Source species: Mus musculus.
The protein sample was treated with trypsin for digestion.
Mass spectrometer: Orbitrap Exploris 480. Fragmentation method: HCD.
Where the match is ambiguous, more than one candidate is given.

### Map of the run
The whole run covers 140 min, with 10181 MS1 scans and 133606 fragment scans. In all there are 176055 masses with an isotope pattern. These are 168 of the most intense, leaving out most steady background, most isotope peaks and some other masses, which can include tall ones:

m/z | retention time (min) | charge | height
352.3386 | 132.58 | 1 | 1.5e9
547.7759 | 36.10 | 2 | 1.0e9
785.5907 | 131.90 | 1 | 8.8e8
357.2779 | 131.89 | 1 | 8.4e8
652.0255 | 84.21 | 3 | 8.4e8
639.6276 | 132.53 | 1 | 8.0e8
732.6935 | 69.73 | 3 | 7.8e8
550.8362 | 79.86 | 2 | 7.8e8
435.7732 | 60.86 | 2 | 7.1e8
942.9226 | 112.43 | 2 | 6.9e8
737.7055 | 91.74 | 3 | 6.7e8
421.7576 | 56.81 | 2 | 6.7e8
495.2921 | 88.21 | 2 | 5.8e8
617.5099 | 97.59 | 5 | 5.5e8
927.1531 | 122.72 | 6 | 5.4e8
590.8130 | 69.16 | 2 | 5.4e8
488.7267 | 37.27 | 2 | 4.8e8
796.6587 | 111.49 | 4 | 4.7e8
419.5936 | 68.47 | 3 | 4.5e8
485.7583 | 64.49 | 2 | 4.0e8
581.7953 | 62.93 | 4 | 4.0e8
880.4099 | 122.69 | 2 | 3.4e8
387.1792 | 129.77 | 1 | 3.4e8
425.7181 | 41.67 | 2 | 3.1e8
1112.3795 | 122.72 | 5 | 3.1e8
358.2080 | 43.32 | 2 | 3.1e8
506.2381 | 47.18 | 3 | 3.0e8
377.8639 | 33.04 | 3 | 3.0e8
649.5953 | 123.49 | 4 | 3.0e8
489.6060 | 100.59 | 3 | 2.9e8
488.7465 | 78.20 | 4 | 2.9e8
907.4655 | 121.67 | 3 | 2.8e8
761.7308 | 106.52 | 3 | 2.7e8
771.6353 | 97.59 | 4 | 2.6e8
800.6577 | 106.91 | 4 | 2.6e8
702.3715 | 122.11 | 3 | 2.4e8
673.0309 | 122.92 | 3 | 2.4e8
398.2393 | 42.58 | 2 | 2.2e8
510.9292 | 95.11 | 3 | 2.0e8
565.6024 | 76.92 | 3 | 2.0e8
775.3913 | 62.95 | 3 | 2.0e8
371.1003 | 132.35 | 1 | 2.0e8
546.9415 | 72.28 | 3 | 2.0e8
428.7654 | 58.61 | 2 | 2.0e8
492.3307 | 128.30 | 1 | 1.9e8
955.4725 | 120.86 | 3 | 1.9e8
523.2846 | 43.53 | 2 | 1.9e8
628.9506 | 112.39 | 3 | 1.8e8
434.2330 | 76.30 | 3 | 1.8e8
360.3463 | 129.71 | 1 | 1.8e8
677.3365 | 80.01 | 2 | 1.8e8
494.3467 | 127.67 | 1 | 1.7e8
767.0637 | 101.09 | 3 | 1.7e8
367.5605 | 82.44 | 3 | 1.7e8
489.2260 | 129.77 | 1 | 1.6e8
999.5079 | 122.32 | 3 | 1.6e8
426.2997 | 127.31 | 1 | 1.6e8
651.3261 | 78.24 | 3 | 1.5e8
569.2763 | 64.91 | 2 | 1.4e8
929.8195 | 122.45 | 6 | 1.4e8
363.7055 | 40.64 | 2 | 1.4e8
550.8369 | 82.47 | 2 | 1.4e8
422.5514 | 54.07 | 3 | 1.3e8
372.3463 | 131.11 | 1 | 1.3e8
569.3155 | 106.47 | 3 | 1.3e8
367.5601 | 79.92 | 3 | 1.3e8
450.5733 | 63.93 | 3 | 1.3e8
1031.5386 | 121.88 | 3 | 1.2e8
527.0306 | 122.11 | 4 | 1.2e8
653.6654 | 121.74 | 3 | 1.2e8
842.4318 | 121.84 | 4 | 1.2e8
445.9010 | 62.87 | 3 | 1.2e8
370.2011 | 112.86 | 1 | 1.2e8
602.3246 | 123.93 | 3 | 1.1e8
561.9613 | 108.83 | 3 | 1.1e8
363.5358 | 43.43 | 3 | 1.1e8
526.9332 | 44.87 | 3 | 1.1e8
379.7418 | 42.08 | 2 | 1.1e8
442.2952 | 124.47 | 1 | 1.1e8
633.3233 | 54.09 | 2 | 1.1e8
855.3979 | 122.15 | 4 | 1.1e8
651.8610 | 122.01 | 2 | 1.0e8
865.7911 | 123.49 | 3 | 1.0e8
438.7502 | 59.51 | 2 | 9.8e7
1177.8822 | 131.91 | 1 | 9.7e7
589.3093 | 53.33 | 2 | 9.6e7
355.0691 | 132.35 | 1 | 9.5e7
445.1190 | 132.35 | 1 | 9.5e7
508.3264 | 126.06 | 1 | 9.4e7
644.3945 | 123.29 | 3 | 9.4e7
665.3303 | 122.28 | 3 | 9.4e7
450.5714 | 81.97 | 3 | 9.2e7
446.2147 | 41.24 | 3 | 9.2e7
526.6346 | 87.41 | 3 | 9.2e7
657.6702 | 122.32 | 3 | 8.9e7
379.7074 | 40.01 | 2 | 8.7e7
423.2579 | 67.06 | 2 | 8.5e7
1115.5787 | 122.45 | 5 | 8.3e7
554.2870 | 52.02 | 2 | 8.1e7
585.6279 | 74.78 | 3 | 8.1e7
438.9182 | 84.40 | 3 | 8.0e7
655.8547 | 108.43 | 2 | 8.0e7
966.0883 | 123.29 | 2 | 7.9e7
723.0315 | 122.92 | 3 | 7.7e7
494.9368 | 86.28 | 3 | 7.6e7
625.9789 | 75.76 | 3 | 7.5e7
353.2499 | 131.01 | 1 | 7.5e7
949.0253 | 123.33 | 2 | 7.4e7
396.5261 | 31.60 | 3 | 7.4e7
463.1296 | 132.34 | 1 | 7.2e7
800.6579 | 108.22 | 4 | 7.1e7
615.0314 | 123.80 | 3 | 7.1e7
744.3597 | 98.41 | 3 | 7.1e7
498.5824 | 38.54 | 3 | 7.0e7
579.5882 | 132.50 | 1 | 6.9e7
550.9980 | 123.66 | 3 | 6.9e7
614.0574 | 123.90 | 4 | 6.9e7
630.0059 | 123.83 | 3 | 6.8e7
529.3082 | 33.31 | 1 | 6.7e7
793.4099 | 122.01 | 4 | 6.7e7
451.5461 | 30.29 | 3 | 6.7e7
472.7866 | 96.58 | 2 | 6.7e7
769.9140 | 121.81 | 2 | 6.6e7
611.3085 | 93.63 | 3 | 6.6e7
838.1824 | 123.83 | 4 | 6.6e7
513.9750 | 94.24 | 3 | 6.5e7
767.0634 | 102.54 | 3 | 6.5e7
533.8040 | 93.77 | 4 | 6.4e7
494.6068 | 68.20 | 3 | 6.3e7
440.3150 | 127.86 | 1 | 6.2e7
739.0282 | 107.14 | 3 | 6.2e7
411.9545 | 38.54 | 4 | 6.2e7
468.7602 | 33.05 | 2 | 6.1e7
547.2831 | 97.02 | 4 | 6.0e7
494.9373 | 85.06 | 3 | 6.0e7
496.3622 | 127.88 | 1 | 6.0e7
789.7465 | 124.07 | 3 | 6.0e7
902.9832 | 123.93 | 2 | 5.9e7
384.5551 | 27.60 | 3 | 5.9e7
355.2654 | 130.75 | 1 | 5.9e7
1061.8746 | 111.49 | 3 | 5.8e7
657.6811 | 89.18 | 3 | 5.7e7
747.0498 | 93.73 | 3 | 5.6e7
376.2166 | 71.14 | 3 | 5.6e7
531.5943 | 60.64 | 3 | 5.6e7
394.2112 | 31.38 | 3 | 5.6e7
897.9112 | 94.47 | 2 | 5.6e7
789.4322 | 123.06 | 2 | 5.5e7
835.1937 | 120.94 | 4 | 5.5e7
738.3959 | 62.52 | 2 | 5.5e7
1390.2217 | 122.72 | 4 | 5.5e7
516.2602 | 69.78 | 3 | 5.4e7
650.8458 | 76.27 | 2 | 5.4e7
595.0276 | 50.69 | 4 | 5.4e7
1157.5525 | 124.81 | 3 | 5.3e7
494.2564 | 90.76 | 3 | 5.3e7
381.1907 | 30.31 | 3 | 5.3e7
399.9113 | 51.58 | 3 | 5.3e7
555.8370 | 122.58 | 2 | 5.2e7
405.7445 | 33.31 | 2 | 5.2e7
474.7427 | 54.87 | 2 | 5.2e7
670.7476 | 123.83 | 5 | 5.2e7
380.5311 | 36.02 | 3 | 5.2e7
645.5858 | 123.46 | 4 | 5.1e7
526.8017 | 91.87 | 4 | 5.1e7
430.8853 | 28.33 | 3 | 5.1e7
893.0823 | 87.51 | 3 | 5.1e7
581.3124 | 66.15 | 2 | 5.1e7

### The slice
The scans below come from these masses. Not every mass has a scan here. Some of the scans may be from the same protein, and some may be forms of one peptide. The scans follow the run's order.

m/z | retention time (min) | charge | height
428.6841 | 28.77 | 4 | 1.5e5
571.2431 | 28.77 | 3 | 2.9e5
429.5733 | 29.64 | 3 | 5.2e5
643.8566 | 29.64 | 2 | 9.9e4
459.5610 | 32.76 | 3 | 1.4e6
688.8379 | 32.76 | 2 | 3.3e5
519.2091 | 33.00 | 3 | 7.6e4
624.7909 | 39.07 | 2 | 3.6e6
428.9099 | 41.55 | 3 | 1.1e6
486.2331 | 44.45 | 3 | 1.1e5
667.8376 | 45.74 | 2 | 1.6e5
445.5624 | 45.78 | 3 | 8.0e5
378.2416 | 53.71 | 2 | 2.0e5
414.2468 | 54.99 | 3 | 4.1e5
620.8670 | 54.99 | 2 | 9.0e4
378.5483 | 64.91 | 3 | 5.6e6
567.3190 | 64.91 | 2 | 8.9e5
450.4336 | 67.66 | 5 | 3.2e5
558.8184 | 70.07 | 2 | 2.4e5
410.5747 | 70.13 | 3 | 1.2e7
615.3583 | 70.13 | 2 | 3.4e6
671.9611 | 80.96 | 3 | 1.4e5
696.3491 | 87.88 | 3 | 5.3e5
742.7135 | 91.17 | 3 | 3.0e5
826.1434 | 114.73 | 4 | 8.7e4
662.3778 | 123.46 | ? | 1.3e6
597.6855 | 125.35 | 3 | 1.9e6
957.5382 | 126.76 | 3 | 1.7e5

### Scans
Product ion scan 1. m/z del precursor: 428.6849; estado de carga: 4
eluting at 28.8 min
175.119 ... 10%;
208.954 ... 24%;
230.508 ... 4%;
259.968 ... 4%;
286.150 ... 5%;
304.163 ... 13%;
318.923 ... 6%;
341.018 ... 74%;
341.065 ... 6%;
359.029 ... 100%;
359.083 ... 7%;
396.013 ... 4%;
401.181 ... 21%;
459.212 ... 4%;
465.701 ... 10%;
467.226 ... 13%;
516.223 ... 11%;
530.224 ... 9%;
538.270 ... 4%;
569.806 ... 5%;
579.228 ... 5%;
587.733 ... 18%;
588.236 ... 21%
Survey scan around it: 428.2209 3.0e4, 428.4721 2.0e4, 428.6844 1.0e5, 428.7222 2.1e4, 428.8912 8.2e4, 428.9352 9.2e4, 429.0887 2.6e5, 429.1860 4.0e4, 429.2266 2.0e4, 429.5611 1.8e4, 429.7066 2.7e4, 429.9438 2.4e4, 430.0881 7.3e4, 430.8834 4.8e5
Sequences that fit: {"RDREEDEEDAYER": 0.99}
Annotated peaks: 175.119 y1, 286.150 y2-H2O, 304.163 y2, 401.181 b6²⁺, 465.701 b7²⁺, 467.226 y3, 530.224 b8²⁺, 538.270 y4, 579.228 b9-NH3²⁺, 587.733 b9²⁺, 588.236 b9²⁺ iso1

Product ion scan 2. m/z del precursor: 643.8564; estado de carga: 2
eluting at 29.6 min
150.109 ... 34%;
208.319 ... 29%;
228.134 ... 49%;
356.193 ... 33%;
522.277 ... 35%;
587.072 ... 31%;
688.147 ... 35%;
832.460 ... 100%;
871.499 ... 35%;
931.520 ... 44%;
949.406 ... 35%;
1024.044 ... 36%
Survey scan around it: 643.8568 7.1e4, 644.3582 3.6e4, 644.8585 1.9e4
Sequences that fit: {"LNQVSNNIKEK": 0.90}
Annotated peaks: 228.134 b2, 356.193 b3, 832.460 y7, 931.520 y8

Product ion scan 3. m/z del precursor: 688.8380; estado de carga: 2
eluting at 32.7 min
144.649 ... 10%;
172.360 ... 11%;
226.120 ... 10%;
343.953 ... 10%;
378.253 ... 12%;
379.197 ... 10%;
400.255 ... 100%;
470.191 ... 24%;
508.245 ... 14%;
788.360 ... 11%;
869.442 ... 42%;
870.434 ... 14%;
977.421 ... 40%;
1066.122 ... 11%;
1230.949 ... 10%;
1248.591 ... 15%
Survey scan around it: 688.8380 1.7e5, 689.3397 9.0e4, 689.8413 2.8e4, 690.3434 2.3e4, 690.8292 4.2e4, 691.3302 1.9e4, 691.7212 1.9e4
Sequences that fit: {"KSYEPQEDPGVK": 0.90}
Annotated peaks: 226.120 internal PQ, 379.197 b3, 400.255 y4, 470.191 internal PQED, 508.245 b4, 869.442 y8, 977.421 b8, 1248.591 y11

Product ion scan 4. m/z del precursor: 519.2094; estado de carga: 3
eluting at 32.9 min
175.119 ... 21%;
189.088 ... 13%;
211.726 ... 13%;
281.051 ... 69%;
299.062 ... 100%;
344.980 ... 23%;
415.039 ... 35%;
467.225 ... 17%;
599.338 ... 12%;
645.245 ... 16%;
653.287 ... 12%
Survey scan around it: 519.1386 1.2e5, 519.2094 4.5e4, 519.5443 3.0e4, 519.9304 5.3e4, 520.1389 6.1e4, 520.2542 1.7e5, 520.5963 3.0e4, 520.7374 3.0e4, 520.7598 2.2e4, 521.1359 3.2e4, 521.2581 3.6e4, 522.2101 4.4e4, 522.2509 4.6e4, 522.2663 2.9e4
Sequences that fit: {"DREEDEEDAYER": 0.90}
Annotated peaks: 175.119 y1, 467.225 y3, 645.245 b5, 653.287 y5

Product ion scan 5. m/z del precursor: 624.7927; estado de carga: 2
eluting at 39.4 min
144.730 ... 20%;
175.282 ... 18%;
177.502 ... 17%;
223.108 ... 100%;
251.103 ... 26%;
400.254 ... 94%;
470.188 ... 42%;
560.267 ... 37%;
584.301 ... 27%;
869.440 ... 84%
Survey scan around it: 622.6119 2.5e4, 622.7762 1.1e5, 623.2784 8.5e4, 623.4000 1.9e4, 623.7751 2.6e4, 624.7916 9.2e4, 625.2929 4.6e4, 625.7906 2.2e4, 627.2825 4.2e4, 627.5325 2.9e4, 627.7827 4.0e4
Compared with scan 3, this peptide measures about 128.09 Da lighter. Shared peaks include that scan's y4 and y8. Moved by the same mass: that scan's b3 to 251.103 (b2 here).
Sequences that fit: {"SYEPQEDPGVK": 0.90}
Annotated peaks: 223.108 a2, 251.103 b2, 400.254 y4, 470.188 internal PQED, 869.440 y8

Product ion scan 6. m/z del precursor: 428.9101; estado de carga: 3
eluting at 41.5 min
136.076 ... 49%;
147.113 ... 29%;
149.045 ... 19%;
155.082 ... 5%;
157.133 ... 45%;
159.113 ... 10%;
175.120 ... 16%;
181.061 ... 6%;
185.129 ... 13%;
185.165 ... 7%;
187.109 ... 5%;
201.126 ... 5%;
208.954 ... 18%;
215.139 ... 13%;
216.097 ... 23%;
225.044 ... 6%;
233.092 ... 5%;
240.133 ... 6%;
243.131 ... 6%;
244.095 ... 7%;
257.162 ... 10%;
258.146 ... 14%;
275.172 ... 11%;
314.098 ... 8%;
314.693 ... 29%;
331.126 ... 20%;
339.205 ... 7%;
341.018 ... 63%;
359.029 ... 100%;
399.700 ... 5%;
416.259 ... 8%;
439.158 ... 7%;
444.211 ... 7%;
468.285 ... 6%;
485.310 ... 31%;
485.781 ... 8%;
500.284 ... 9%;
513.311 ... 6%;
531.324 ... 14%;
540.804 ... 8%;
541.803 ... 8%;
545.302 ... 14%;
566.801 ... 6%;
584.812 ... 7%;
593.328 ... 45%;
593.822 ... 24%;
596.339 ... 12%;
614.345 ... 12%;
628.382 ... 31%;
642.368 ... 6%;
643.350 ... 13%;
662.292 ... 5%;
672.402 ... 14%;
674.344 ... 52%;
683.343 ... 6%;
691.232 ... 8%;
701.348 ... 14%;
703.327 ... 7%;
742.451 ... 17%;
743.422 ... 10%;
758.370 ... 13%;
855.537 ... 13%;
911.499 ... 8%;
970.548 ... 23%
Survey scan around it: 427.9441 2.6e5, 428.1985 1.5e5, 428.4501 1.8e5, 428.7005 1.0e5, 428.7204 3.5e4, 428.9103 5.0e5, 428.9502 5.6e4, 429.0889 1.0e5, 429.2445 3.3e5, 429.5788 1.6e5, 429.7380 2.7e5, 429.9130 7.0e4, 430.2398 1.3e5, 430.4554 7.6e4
Sequences that fit: {"VSQDLKEPLQK": 0.99}
Annotated peaks: 147.113 y1, 159.113 a2, 187.109 b2, 257.162 y2-H2O, 258.146 y2-NH3, 275.172 y2, 331.126 internal SQD, 339.205 internal PLQ, 444.211 internal SQDL, 468.285 y4-NH3, 485.310 y4, 485.781 y8²⁺, 540.804 y9-H2O²⁺, 584.812 y10-NH3²⁺, 593.328 y10²⁺, 596.339 y5-H2O, 614.345 y5, 742.451 y6, 855.537 y7, 970.548 y8

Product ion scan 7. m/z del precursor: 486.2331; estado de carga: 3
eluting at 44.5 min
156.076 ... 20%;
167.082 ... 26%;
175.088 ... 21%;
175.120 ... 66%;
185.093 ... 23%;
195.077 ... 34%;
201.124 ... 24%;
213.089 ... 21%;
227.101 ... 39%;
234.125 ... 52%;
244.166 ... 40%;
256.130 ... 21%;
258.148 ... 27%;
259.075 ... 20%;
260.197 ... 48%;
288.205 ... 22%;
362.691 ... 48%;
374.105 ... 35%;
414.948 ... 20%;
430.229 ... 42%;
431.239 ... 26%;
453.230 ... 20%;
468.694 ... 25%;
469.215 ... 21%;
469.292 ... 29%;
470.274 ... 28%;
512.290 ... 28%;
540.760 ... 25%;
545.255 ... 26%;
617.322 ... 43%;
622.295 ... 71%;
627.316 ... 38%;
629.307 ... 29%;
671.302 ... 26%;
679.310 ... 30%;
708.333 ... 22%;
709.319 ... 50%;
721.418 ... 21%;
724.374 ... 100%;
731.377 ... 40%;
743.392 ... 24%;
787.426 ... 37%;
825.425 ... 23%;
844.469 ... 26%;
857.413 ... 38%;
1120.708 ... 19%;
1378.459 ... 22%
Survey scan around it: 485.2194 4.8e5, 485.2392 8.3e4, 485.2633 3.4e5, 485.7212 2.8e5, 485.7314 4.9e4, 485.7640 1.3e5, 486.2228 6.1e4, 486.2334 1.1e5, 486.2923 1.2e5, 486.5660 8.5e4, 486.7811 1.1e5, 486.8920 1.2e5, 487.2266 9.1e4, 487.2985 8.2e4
Sequences that fit: {"QM(ox)DLQTPDSHLR": 0.99}
Annotated peaks: 175.120 y1, 259.075 b2-NH3, 288.205 y2, 362.691 y6²⁺, 374.105 b3-NH3, 512.290 y4, 627.316 y5, 724.374 y6, 825.425 y7

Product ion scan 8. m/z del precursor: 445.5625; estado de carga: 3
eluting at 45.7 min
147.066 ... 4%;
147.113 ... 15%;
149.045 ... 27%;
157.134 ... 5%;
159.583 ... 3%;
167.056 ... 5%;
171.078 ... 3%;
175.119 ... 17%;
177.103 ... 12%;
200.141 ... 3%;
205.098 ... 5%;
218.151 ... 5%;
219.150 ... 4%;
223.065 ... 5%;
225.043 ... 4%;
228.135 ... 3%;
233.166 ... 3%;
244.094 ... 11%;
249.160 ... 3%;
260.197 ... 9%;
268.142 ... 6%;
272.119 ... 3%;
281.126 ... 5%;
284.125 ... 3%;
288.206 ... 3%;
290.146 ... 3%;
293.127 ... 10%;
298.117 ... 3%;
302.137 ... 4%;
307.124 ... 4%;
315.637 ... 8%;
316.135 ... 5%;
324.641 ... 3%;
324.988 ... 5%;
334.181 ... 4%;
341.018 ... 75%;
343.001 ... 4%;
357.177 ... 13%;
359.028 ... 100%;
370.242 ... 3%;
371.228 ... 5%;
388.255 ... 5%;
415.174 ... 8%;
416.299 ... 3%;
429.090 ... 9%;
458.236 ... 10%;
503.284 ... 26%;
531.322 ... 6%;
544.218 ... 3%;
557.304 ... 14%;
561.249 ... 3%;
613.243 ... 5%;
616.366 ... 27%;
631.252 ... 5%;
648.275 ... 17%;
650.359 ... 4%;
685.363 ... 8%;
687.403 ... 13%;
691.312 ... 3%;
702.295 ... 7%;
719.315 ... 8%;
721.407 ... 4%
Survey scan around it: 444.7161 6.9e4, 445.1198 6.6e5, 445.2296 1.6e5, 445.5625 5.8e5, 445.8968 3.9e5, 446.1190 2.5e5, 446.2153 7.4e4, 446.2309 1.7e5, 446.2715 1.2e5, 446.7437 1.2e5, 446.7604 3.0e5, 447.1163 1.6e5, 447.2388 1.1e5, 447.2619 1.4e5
Sequences that fit: {"QRM(ox)ESALDQLK": 0.99}
Annotated peaks: 147.113 y1, 260.197 y2, 268.142 b2-NH3, 272.119 b4-H2O²⁺, 281.126 b4²⁺, 315.637 b5-H2O²⁺, 324.641 b5²⁺, 357.177 internal LDQ, 370.242 y3-H2O, 371.228 y3-NH3, 388.255 y3, 415.174 b3-NH3, 503.284 y4, 544.218 b4-NH3, 561.249 b4, 616.366 y5, 631.252 b5-NH3, 648.275 b5, 687.403 y6, 719.315 b6

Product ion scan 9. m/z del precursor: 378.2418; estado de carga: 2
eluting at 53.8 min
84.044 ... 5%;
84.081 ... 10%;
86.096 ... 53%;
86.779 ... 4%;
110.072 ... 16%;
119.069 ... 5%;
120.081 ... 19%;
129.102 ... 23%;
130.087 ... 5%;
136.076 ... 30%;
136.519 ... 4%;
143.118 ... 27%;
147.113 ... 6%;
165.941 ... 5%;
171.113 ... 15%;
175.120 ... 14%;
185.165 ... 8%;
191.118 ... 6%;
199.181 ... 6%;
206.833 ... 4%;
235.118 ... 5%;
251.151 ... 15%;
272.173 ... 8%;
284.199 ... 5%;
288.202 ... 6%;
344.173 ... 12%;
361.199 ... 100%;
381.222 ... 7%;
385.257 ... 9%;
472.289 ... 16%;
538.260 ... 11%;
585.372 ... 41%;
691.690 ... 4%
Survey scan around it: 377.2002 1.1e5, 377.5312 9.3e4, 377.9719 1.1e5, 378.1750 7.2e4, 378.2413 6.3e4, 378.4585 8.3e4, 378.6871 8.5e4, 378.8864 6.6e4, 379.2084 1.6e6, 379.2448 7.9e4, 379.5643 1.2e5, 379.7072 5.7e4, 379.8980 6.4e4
Sequences that fit: {"AVLSPIR": 0.85}
Annotated peaks: 86.096 Imm-L/I, 143.118 a2, 171.113 b2, 175.120 y1, 284.199 b3, 288.202 y2, 385.257 y3, 472.289 y4, 585.372 y5

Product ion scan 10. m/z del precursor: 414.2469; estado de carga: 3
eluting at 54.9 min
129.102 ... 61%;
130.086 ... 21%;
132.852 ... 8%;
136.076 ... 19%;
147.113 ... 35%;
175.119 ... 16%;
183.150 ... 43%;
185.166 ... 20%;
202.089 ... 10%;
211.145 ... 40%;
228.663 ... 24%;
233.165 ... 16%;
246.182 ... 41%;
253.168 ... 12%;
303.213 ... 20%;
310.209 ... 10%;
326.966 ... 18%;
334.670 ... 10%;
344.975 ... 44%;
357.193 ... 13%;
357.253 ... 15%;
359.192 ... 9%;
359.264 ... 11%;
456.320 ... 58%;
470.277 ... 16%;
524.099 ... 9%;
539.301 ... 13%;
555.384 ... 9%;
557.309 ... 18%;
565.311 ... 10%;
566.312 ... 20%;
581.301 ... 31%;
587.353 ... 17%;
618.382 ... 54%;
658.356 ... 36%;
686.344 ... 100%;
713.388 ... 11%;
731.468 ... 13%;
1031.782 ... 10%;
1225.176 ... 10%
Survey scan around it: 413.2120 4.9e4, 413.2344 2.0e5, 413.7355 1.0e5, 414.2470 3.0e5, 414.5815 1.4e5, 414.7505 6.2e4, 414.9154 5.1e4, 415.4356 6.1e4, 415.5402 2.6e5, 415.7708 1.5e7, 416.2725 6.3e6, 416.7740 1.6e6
Sequences that fit: {"LRAESEVPIVK": 0.99}
Annotated peaks: 129.102 y1-H2O, 130.086 y1-NH3, 147.113 y1, 228.663 y4²⁺, 246.182 y2, 253.168 b2-NH3, 334.670 b6-H2O²⁺, 359.264 y3, 456.320 y4, 470.277 b4, 539.301 b5-H2O, 555.384 y5, 557.309 b5, 658.356 a6, 686.344 b6

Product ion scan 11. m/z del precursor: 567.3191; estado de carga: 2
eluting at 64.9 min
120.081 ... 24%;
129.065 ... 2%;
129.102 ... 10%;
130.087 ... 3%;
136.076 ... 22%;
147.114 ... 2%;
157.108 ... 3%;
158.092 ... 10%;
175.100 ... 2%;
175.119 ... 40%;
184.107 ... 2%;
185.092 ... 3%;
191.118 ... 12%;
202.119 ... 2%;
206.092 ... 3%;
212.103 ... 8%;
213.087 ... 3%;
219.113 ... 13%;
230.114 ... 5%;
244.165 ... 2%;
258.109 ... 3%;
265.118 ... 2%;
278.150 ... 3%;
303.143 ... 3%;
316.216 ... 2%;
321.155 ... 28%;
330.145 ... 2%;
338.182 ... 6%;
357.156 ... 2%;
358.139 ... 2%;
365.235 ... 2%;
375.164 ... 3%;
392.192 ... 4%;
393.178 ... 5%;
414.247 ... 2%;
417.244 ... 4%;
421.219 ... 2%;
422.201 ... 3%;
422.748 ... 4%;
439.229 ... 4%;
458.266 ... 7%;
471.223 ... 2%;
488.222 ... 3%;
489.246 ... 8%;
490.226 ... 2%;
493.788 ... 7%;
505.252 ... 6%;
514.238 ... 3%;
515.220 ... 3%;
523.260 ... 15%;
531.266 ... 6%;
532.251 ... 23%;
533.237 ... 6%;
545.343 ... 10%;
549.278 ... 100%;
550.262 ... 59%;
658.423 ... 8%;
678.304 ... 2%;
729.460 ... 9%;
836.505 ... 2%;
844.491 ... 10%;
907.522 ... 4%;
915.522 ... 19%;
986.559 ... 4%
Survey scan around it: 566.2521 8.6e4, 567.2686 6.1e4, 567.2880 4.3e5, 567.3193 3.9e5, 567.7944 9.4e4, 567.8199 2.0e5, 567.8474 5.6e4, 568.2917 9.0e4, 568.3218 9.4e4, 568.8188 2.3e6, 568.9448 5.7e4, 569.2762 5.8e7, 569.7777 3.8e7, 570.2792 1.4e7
Sequences that fit: {"FAADAIKLER": 0.99}
Annotated peaks: 120.081 Imm-F, 157.108 y1-H2O, 158.092 y1-NH3, 175.119 y1, 191.118 a2, 219.113 b2, 258.109 internal AAD, 365.235 y6²⁺, 417.244 y3, 422.748 y7²⁺, 458.266 y8²⁺, 493.788 y9²⁺, 545.343 y4, 658.423 y5, 729.460 y6, 844.491 y7, 915.522 y8, 986.559 y9

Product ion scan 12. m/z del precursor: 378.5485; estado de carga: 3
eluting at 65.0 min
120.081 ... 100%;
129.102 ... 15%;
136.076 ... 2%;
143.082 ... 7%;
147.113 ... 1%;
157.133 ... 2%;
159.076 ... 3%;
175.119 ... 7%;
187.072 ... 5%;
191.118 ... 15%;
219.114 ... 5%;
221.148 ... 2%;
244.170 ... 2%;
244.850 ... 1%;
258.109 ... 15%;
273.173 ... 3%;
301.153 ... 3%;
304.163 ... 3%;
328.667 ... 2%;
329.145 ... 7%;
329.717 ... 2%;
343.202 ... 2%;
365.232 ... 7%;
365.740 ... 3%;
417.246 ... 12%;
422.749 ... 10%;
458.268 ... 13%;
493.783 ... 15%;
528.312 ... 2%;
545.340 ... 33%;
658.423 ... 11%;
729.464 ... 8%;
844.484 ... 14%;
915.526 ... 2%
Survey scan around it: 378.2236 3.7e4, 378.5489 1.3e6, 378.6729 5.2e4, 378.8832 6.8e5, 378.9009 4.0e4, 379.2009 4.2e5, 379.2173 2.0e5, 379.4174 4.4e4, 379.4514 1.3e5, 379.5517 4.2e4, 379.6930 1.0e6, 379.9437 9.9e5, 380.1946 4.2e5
The same neutral mass as scan 11, at another charge and at about the same time. The peaks in common include scan 11's y5, y6, y6²⁺, y7, y7²⁺, y8, y8²⁺ and y9²⁺.
Sequences that fit: {"FAADAIKLER": 0.99}
Annotated peaks: 120.081 Imm-F, 143.082 internal AA, 159.076 internal AD-CO, 175.119 y1, 187.072 internal AD, 191.118 a2, 219.114 b2, 258.109 internal AAD, 273.173 y4²⁺, 304.163 y2, 329.145 internal AADA, 329.717 y5²⁺, 365.232 y6²⁺, 417.246 y3, 422.749 y7²⁺, 458.268 y8²⁺, 493.783 y9²⁺, 528.312 y4-NH3, 545.340 y4, 658.423 y5, 729.464 y6, 844.484 y7, 915.526 y8

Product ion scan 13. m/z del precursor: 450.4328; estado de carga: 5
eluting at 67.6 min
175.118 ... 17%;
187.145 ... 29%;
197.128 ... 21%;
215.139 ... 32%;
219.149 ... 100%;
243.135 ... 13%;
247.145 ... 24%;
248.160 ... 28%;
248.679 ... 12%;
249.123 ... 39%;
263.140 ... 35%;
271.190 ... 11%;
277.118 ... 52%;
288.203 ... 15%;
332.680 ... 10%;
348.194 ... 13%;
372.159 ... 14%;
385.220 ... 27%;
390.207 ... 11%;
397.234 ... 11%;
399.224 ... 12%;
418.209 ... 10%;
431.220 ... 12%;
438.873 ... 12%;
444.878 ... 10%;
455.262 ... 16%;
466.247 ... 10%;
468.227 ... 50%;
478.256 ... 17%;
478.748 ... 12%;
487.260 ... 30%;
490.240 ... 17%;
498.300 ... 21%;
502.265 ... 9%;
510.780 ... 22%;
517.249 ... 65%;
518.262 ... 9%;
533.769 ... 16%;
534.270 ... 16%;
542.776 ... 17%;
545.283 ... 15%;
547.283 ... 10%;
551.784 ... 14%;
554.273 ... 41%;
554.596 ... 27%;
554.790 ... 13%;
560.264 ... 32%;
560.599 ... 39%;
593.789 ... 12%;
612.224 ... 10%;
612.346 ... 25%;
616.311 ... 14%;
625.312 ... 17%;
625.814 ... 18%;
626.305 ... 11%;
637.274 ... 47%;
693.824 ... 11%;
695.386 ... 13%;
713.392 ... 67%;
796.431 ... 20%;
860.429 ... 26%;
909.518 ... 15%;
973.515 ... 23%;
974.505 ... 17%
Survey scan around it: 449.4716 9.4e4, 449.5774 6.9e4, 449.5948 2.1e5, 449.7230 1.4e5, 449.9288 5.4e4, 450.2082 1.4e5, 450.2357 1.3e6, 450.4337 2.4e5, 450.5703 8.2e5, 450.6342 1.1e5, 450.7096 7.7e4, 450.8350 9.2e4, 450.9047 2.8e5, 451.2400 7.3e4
Sequences that fit: no confident match
Several fragments fit a peptide of similar m/z: VFELM(ox)TNLHTK (3+, m/z 450.24): 247.145 b2, 248.160 y2, 385.220 y3, 498.300 y4, 612.346 y5, 713.392 y6, 860.429 y7, 973.515 y8

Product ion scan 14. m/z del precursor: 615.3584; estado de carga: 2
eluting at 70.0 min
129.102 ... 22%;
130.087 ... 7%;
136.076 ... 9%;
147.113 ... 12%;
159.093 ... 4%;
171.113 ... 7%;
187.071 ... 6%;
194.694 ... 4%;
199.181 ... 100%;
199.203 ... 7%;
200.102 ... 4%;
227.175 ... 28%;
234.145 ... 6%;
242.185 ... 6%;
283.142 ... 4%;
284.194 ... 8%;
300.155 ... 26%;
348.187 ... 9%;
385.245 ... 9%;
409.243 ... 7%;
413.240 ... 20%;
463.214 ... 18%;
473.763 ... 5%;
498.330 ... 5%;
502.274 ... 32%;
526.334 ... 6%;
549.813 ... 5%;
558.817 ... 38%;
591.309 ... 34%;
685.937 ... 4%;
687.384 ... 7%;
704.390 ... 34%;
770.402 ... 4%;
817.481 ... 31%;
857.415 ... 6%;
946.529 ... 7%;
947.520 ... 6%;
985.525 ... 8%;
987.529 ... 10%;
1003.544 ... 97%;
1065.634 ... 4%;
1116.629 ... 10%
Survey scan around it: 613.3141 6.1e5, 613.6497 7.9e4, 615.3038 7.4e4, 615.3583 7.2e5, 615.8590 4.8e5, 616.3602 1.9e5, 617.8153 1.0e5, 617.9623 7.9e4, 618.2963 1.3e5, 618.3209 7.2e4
Sequences that fit: {"LLGELLKDNSK": 0.99}
Annotated peaks: 129.102 y1-H2O, 130.087 y1-NH3, 147.113 y1, 171.113 internal LG, 187.071 internal GE, 199.181 a2, 227.175 b2, 234.145 y2, 242.185 internal LK, 284.194 b3, 300.155 internal LGE, 348.187 y3, 385.245 a4, 409.243 y7²⁺, 413.240 b4, 463.214 y4, 473.763 y8²⁺, 498.330 a5, 502.274 y9²⁺, 526.334 b5, 549.813 y10-H2O²⁺, 558.817 y10²⁺, 591.309 y5, 704.390 y6, 817.481 y7, 946.529 y8, 985.525 y9-H2O, 1003.544 y9, 1116.629 y10

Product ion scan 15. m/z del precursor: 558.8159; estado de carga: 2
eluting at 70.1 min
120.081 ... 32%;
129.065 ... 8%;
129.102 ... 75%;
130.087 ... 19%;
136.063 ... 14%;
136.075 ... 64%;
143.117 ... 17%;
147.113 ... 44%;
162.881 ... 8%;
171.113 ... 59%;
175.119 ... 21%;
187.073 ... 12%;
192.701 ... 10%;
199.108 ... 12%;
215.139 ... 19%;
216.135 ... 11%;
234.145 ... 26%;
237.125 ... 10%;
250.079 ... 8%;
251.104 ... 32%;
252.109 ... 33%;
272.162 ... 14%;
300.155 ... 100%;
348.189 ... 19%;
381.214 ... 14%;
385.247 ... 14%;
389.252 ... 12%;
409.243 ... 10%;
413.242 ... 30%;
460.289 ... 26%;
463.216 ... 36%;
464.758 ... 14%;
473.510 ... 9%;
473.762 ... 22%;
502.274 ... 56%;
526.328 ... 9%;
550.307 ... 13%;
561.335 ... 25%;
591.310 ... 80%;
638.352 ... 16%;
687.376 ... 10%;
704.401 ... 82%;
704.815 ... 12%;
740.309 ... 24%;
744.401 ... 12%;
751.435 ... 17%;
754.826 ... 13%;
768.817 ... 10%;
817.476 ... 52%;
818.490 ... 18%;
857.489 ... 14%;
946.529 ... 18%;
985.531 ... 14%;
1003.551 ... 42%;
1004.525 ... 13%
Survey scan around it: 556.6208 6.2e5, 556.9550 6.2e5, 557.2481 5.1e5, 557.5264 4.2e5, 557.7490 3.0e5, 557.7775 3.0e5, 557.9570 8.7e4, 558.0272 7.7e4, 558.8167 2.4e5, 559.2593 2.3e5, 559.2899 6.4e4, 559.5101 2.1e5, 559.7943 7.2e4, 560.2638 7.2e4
Relative to scan 14, the neutral mass is about 113.08 Da lighter. The peaks in common include scan 14's y5, y6, y7, y7²⁺, y8, y8²⁺, y9 and y9²⁺. Shifted by that mass: scan 14's b3 to 171.113 (b2 here), b4 to 300.155 (b3 here), b5 to 413.242 (b4 here).
Sequences that fit: {"LGELLKDNSK": 0.99}
Annotated peaks: 129.102 y1-H2O, 130.087 y1-NH3, 143.117 a2, 147.113 y1, 171.113 b2, 187.073 internal GE, 216.135 y2-H2O, 234.145 y2, 272.162 a3, 300.155 b3, 348.189 y3, 385.247 a4, 409.243 y7²⁺, 413.242 b4, 463.216 y4, 464.758 y8-H2O²⁺, 473.762 y8²⁺, 502.274 y9²⁺, 526.328 b5, 550.307 precursor-NH3²⁺, 591.310 y5, 687.376 y6-NH3, 704.401 y6, 751.435 b7-H2O, 817.476 y7, 946.529 y8, 985.531 y9-H2O, 1003.551 y9

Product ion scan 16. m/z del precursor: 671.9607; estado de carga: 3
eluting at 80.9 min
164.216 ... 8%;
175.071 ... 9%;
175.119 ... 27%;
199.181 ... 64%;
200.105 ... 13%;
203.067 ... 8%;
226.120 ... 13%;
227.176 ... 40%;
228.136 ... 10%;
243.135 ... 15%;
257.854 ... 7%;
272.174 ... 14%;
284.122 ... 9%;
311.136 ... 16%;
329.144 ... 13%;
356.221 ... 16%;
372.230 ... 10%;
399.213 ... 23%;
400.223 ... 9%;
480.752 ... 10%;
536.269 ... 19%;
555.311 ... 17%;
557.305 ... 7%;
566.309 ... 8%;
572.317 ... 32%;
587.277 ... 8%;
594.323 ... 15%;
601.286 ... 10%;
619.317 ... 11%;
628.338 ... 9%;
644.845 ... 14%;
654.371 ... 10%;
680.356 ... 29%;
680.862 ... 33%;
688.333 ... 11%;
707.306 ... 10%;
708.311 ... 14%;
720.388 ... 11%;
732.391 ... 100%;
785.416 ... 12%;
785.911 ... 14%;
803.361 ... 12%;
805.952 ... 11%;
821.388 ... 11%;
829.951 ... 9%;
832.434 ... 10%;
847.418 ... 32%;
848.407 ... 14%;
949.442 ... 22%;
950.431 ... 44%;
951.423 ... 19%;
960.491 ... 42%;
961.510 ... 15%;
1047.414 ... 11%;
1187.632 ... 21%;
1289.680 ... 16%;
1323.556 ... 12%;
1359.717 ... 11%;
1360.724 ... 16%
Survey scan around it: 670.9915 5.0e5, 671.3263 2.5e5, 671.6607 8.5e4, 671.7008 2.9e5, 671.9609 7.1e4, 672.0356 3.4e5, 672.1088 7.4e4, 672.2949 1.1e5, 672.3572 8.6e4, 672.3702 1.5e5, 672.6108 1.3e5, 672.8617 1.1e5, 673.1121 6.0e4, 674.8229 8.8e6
Sequences that fit: {"DSVFNKFEDEDSDDVPR": 0.99}
Annotated peaks: 175.071 a2, 175.119 y1, 203.067 b2, 272.174 y2, 284.122 b3-H2O, 601.286 y5, 688.333 y6, 707.306 b12²⁺, 803.361 y7, 821.388 b7-NH3, 949.442 b8-H2O, 950.431 b8-NH3, 1047.414 y9, 1323.556 y11

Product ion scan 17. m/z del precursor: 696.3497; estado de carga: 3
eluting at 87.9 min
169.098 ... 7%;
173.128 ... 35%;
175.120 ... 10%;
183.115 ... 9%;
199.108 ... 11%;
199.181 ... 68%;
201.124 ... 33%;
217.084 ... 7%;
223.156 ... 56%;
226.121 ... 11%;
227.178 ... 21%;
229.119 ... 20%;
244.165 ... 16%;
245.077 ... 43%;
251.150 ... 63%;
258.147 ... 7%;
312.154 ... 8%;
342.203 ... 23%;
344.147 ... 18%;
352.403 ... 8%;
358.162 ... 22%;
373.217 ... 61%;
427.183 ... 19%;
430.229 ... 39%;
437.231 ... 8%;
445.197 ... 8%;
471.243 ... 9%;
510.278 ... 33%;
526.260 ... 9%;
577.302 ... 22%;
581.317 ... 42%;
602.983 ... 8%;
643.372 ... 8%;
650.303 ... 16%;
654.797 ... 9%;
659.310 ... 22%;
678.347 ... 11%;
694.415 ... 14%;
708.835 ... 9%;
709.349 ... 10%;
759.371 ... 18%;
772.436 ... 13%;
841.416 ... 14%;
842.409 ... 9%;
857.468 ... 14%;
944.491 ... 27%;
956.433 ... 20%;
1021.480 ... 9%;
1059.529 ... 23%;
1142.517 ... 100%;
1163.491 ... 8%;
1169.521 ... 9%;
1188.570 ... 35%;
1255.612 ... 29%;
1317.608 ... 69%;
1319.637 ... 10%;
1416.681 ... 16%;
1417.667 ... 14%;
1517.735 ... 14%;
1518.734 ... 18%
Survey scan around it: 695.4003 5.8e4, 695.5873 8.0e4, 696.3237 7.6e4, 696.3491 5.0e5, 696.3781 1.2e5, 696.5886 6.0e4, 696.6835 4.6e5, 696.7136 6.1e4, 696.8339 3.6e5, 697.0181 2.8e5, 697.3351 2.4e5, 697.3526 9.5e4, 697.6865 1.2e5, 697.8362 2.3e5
Sequences that fit: {"ILDEVTVEEDSYLAHPTR": 0.99}
Annotated peaks: 173.128 internal VT-CO, 175.120 y1, 183.115 internal VT-H2O, 199.108 internal PT, 199.181 a2, 201.124 internal VT, 217.084 internal DE-CO, 227.178 b2, 229.119 internal LD, 245.077 internal DE, 342.203 b3, 344.147 internal DEV, 358.162 internal LDE, 373.217 y3, 445.197 internal DEVT, 471.243 b4, 510.278 y4, 581.317 y5, 650.303 y11-H2O²⁺, 659.310 y11²⁺, 708.835 y12²⁺, 759.371 y13²⁺, 857.468 y7, 944.491 y8, 1059.529 y9, 1188.570 y10, 1317.608 y11, 1416.681 y12, 1517.735 y13, 1518.734 y13 iso1
Another precursor seems to contribute: HLWDYTFGPEK (2+, m/z 696.83): 251.150 b2, 430.229 y4, 437.231 b3, 577.302 y5, 678.347 y6, 841.416 y7, 956.433 y8, 1142.517 y9, 1255.612 y10

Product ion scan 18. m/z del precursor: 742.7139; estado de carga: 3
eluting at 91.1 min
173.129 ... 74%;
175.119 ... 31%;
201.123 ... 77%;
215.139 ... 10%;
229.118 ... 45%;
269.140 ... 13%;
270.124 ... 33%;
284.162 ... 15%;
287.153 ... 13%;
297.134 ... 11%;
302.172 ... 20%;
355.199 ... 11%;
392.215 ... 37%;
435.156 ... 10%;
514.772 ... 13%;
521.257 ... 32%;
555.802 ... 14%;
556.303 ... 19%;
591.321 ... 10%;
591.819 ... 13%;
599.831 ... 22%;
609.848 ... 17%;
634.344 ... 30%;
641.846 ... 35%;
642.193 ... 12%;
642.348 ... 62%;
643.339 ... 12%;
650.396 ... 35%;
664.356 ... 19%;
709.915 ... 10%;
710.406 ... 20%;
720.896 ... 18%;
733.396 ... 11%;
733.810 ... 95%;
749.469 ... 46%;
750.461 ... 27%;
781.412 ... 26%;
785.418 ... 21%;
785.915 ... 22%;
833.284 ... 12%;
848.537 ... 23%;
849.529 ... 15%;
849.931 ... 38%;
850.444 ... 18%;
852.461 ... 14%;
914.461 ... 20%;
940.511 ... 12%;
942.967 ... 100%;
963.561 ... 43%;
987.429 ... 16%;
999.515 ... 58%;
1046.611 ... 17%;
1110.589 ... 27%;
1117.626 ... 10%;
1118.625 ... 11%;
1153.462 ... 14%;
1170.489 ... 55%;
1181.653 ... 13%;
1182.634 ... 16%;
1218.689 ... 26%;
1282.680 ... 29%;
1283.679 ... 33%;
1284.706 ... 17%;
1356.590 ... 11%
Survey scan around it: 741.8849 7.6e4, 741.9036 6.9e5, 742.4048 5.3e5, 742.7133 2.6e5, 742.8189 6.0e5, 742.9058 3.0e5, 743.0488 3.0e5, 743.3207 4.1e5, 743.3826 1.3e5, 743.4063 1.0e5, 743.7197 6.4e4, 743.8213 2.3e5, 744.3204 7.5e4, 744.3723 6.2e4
Sequences that fit: {"VELGEEELEAVTARPEAVER": 0.99}
Annotated peaks: 175.119 y1, 201.123 a2, 229.118 b2, 514.772 y9²⁺, 555.802 y10-NH3²⁺, 556.303 y10-NH3²⁺ iso1, 591.321 y11-NH3²⁺, 591.819 y11-NH3²⁺ iso1, 599.831 y11²⁺, 664.356 y12²⁺, 720.896 y13²⁺, 785.418 y14²⁺, 785.915 y14²⁺ iso1, 849.931 y15²⁺, 914.461 y16²⁺, 942.967 y17²⁺, 999.515 y18²⁺, 1110.589 y10-NH3

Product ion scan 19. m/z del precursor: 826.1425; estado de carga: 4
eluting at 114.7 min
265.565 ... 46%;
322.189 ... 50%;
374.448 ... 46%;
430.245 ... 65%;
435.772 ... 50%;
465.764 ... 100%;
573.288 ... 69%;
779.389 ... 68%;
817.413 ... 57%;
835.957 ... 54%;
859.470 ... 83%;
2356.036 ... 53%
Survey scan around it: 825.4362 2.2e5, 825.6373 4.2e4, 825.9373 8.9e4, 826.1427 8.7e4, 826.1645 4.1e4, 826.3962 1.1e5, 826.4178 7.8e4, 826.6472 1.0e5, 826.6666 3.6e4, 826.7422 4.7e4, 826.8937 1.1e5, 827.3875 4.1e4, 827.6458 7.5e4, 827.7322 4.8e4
Sequences that fit: {"ALHPAAAGVAAAASTEFENAESEADFSIHFNR": 0.60}
Annotated peaks: 322.189 b3, 430.245 b10²⁺, 465.764 b11²⁺, 573.288 y4

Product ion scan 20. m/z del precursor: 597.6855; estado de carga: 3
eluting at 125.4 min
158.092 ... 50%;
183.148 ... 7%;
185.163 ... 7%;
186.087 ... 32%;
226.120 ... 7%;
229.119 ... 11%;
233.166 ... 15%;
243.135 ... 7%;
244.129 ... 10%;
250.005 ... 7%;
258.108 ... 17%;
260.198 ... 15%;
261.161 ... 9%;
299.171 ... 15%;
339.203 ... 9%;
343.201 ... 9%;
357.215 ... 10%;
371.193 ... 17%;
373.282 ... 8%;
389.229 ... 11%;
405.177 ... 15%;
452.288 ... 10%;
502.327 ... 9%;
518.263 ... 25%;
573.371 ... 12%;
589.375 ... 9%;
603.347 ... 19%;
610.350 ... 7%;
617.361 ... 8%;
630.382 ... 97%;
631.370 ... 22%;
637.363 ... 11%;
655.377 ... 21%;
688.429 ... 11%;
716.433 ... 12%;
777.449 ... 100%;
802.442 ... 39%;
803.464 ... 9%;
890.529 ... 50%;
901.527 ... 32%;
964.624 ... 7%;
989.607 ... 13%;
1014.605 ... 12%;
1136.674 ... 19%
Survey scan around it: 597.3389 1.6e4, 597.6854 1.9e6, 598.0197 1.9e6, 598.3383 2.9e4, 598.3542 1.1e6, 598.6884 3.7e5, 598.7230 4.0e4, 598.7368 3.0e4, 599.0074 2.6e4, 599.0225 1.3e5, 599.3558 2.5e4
Sequences that fit: {"NAIDKLFVLFGAEILK": 0.99}
Annotated peaks: 158.092 a2, 186.087 b2, 229.119 internal ID, 233.166 internal LF-CO, 243.135 internal EI, 244.129 internal DK, 258.108 internal GAE, 260.198 y2, 261.161 internal LF, 299.171 b3, 357.215 internal IDK, 371.193 internal GAEI, 373.282 y3, 389.229 y7²⁺, 405.177 internal FGAE, 502.327 y4, 573.371 y5, 630.382 y6, 637.363 b6-H2O, 655.377 b6, 777.449 y7, 802.442 b7, 890.529 y8, 901.527 b8, 989.607 y9, 1014.605 b9, 1136.674 y10

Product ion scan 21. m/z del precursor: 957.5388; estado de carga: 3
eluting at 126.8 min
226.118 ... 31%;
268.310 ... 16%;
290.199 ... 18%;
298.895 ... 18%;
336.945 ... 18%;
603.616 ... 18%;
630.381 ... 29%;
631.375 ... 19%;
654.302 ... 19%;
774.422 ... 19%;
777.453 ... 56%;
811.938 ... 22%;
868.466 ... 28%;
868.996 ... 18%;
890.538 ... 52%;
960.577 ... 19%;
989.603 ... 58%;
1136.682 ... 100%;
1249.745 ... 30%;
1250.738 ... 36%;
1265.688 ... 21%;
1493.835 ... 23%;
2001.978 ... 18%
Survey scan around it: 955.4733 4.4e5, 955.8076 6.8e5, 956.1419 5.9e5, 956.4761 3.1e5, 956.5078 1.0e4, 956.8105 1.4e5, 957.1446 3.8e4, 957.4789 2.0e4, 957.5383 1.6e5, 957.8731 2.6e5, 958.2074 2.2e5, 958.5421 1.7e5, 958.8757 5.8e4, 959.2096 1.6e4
Relative to scan 20, this peptide measures about 1079.56 Da heavier. The peaks in common include scan 20's y6, y7, y8, y9 and y10.
Sequences that fit: {"LGGPQEEQIKNAIDKLFVLFGAEILK": 0.60}
Annotated peaks: 226.118 internal PQ, 630.381 y6, 777.453 y7, 890.538 y8, 989.603 y9, 1136.682 y10, 1249.745 y11, 1250.738 y11 iso1

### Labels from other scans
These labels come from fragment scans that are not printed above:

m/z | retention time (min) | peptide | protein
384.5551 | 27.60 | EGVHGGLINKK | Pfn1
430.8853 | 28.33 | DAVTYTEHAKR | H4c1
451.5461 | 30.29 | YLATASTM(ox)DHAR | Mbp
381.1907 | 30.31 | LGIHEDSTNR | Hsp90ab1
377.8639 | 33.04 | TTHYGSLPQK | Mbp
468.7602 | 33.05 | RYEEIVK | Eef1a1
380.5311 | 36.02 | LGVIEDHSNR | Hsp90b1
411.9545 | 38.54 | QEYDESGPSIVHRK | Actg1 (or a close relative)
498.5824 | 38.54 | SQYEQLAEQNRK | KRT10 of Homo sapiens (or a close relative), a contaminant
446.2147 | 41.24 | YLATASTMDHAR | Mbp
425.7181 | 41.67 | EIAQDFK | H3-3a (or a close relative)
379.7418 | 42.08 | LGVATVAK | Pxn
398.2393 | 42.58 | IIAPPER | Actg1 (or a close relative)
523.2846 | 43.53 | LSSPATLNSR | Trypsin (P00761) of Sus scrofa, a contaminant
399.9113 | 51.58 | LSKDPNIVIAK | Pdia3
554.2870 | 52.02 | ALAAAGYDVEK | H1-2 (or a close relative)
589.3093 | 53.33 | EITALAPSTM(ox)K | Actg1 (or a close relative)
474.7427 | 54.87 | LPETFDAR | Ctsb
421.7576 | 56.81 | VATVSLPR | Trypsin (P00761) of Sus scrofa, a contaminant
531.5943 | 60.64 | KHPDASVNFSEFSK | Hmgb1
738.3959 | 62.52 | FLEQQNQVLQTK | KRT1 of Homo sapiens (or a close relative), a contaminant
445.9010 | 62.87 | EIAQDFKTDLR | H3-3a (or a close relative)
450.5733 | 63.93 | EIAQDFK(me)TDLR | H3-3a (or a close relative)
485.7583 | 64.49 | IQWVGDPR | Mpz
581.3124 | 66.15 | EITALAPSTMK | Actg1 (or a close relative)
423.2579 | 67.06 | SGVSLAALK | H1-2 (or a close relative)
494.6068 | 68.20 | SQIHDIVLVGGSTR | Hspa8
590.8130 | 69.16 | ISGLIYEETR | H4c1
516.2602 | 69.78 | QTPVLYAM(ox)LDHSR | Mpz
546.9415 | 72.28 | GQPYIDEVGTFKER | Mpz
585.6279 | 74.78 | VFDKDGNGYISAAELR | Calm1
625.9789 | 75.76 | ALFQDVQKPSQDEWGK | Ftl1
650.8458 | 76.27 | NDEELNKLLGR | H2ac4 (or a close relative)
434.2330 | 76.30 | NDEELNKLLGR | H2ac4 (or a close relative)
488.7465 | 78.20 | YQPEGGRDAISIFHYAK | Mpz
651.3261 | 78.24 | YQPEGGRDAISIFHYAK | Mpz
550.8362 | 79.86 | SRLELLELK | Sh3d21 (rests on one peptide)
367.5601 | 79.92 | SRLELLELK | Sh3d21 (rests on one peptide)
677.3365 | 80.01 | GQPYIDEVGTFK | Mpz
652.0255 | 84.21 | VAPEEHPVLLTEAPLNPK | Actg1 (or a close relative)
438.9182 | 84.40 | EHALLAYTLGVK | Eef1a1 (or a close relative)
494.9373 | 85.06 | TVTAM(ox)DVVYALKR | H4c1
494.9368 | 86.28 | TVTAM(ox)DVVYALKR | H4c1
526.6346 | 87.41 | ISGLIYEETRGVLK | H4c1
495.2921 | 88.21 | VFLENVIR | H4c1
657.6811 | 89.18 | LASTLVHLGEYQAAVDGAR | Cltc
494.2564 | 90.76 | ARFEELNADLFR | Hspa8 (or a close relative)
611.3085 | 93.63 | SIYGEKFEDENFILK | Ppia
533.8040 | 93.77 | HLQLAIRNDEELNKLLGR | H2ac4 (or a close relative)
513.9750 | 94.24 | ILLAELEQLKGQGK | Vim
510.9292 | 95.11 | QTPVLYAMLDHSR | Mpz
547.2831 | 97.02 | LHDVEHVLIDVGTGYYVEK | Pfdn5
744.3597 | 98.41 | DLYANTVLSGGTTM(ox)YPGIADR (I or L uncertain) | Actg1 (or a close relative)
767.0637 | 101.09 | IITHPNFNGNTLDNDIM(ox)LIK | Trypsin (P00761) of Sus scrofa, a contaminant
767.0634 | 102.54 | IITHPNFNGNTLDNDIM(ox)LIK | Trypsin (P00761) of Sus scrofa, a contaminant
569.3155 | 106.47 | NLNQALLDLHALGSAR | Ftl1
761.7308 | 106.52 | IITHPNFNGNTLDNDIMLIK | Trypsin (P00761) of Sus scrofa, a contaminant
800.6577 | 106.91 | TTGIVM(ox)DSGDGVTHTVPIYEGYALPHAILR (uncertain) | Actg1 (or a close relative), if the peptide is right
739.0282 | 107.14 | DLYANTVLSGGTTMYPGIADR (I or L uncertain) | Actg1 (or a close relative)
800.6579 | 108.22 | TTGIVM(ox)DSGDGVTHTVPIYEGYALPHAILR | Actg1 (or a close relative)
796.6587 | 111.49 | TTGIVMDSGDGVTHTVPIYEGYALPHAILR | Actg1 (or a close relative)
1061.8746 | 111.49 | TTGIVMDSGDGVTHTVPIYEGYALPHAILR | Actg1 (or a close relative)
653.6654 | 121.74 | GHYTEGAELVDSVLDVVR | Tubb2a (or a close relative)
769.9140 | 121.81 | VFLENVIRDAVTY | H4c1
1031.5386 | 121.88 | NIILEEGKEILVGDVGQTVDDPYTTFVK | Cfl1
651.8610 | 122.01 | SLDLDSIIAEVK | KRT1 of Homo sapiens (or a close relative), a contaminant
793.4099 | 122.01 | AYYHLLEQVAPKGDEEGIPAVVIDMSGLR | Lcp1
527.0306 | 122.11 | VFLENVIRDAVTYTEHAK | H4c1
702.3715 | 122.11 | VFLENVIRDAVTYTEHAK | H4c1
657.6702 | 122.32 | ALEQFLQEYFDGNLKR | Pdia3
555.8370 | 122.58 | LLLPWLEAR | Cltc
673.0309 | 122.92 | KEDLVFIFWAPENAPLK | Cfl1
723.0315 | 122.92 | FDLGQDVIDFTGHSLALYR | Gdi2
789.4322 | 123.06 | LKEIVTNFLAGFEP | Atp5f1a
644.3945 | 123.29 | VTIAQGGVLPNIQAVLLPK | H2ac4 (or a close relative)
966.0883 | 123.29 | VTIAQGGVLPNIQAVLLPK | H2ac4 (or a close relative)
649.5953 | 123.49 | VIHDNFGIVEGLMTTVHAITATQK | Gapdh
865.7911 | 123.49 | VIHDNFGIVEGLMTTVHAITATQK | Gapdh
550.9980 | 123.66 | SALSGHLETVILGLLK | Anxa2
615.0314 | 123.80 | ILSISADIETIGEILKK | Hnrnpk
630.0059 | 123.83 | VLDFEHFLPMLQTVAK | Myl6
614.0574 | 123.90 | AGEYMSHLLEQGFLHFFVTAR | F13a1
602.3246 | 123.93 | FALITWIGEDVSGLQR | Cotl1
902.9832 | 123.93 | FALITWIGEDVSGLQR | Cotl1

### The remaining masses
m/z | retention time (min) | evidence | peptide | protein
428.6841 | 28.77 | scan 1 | RDREEDEEDAYER | Rbm25
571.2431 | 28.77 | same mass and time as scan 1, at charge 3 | RDREEDEEDAYER | Rbm25
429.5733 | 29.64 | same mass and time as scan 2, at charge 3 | LNQVSNNIKEK | Hsd17b12
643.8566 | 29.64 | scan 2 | LNQVSNNIKEK | Hsd17b12
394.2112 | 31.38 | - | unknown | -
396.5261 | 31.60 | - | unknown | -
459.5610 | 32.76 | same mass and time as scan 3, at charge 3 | KSYEPQEDPGVK | Taldo1
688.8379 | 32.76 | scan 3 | KSYEPQEDPGVK | Taldo1
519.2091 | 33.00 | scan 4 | DREEDEEDAYER | Rbm25
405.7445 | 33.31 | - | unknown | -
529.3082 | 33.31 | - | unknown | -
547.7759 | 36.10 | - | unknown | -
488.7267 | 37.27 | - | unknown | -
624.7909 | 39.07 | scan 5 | SYEPQEDPGVK | Taldo1
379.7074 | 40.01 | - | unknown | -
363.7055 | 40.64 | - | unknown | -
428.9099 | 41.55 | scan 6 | VSQDLKEPLQK | Bcl2l13
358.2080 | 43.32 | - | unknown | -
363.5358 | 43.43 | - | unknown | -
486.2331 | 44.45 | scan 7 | QM(ox)DLQTPDSHLR | Plekho1
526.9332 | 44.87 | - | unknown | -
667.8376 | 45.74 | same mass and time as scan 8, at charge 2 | QRM(ox)ESALDQLK | Taldo1
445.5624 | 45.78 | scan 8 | QRM(ox)ESALDQLK | Taldo1
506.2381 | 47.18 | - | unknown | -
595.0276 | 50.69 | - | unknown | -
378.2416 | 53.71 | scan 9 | AVLSPIR | Fam98c
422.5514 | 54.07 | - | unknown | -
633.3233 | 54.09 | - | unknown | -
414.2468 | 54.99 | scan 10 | LRAESEVPIVK | Cep170
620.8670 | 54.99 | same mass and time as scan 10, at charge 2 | LRAESEVPIVK | Cep170
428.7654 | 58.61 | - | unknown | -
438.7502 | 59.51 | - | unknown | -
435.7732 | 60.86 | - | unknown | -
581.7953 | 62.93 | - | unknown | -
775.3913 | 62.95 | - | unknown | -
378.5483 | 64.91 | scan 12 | FAADAIKLER | Taldo1
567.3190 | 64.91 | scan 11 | FAADAIKLER | Taldo1
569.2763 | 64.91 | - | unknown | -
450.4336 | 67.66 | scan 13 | unknown | -
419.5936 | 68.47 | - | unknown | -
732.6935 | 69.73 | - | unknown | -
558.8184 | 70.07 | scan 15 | LGELLKDNSK | Taldo1
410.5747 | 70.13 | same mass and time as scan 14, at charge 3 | LLGELLKDNSK | Taldo1
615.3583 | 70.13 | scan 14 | LLGELLKDNSK | Taldo1
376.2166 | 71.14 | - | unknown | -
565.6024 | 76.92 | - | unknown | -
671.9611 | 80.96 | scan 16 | DSVFNKFEDEDSDDVPR | Rbm25
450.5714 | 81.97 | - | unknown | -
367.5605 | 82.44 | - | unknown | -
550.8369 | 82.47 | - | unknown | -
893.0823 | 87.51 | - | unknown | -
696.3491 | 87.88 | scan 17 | ILDEVTVEEDSYLAHPTR | Plekho1
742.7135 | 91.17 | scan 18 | VELGEEELEAVTARPEAVER | Bcl2l13
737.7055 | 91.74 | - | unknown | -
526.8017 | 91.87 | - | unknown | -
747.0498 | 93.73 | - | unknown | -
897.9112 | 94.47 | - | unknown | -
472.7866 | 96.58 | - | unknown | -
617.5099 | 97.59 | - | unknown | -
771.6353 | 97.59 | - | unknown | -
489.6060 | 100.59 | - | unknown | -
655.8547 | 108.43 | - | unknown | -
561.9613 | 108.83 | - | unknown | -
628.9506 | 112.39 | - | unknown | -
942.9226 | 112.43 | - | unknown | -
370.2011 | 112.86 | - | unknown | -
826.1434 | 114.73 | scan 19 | ALHPAAAGVAAAASTEFENAESEADFSIHFNR (uncertain) | Cep170, if the peptide is right
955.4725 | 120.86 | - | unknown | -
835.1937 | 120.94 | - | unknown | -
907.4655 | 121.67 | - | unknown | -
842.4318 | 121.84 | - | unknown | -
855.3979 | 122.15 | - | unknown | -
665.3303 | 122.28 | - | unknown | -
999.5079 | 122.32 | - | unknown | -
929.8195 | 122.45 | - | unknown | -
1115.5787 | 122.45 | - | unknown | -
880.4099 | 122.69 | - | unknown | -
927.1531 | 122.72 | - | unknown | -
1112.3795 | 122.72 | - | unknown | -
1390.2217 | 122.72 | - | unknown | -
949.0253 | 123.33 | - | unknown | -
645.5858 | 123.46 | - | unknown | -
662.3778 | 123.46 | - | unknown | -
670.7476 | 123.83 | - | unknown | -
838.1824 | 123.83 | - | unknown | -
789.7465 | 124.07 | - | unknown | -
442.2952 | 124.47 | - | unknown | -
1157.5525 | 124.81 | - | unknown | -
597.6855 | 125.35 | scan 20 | NAIDKLFVLFGAEILK | Taldo1
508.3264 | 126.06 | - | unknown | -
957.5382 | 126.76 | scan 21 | LGGPQEEQIKNAIDKLFVLFGAEILK (uncertain) | Taldo1, if the peptide is right
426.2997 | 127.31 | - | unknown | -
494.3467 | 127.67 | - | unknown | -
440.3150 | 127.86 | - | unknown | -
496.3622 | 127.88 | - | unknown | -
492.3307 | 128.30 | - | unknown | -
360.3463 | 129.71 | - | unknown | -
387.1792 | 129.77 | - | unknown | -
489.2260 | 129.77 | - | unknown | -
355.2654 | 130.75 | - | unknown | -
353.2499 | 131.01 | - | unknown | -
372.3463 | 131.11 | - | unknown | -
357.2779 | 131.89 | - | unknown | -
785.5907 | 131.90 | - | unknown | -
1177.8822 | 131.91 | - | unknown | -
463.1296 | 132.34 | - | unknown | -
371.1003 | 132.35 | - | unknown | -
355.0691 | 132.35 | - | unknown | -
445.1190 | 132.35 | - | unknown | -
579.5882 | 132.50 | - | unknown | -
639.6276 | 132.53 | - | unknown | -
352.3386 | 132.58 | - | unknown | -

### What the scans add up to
- Scans 1, 4 and 16: 3 peptides of RNA-binding protein 25 (Rbm25, B2RY56). These scans cover residues 426-438 and 687-703 of its 838 residues.
- Scans 3, 5, 8, 11, 12, 14, 15 and 20: 7 peptides of Transaldolase (Taldo1, Q93092). These scans cover residues 9-19, 82-97, 204-215, 259-269 and 315-324 of its 337 residues. Scan 21 may belong here too.
- Scans 6 and 18: 2 peptides of Bcl-2-like protein 13 (Bcl2l13, P59017). These scans cover residues 108-118 and 350-369 of its 434 residues.
- Scans 7 and 17: 2 peptides of Pleckstrin homology domain-containing family O member 1 (Plekho1, Q9JIY0). These scans cover residues 137-154 and 384-395 of its 408 residues.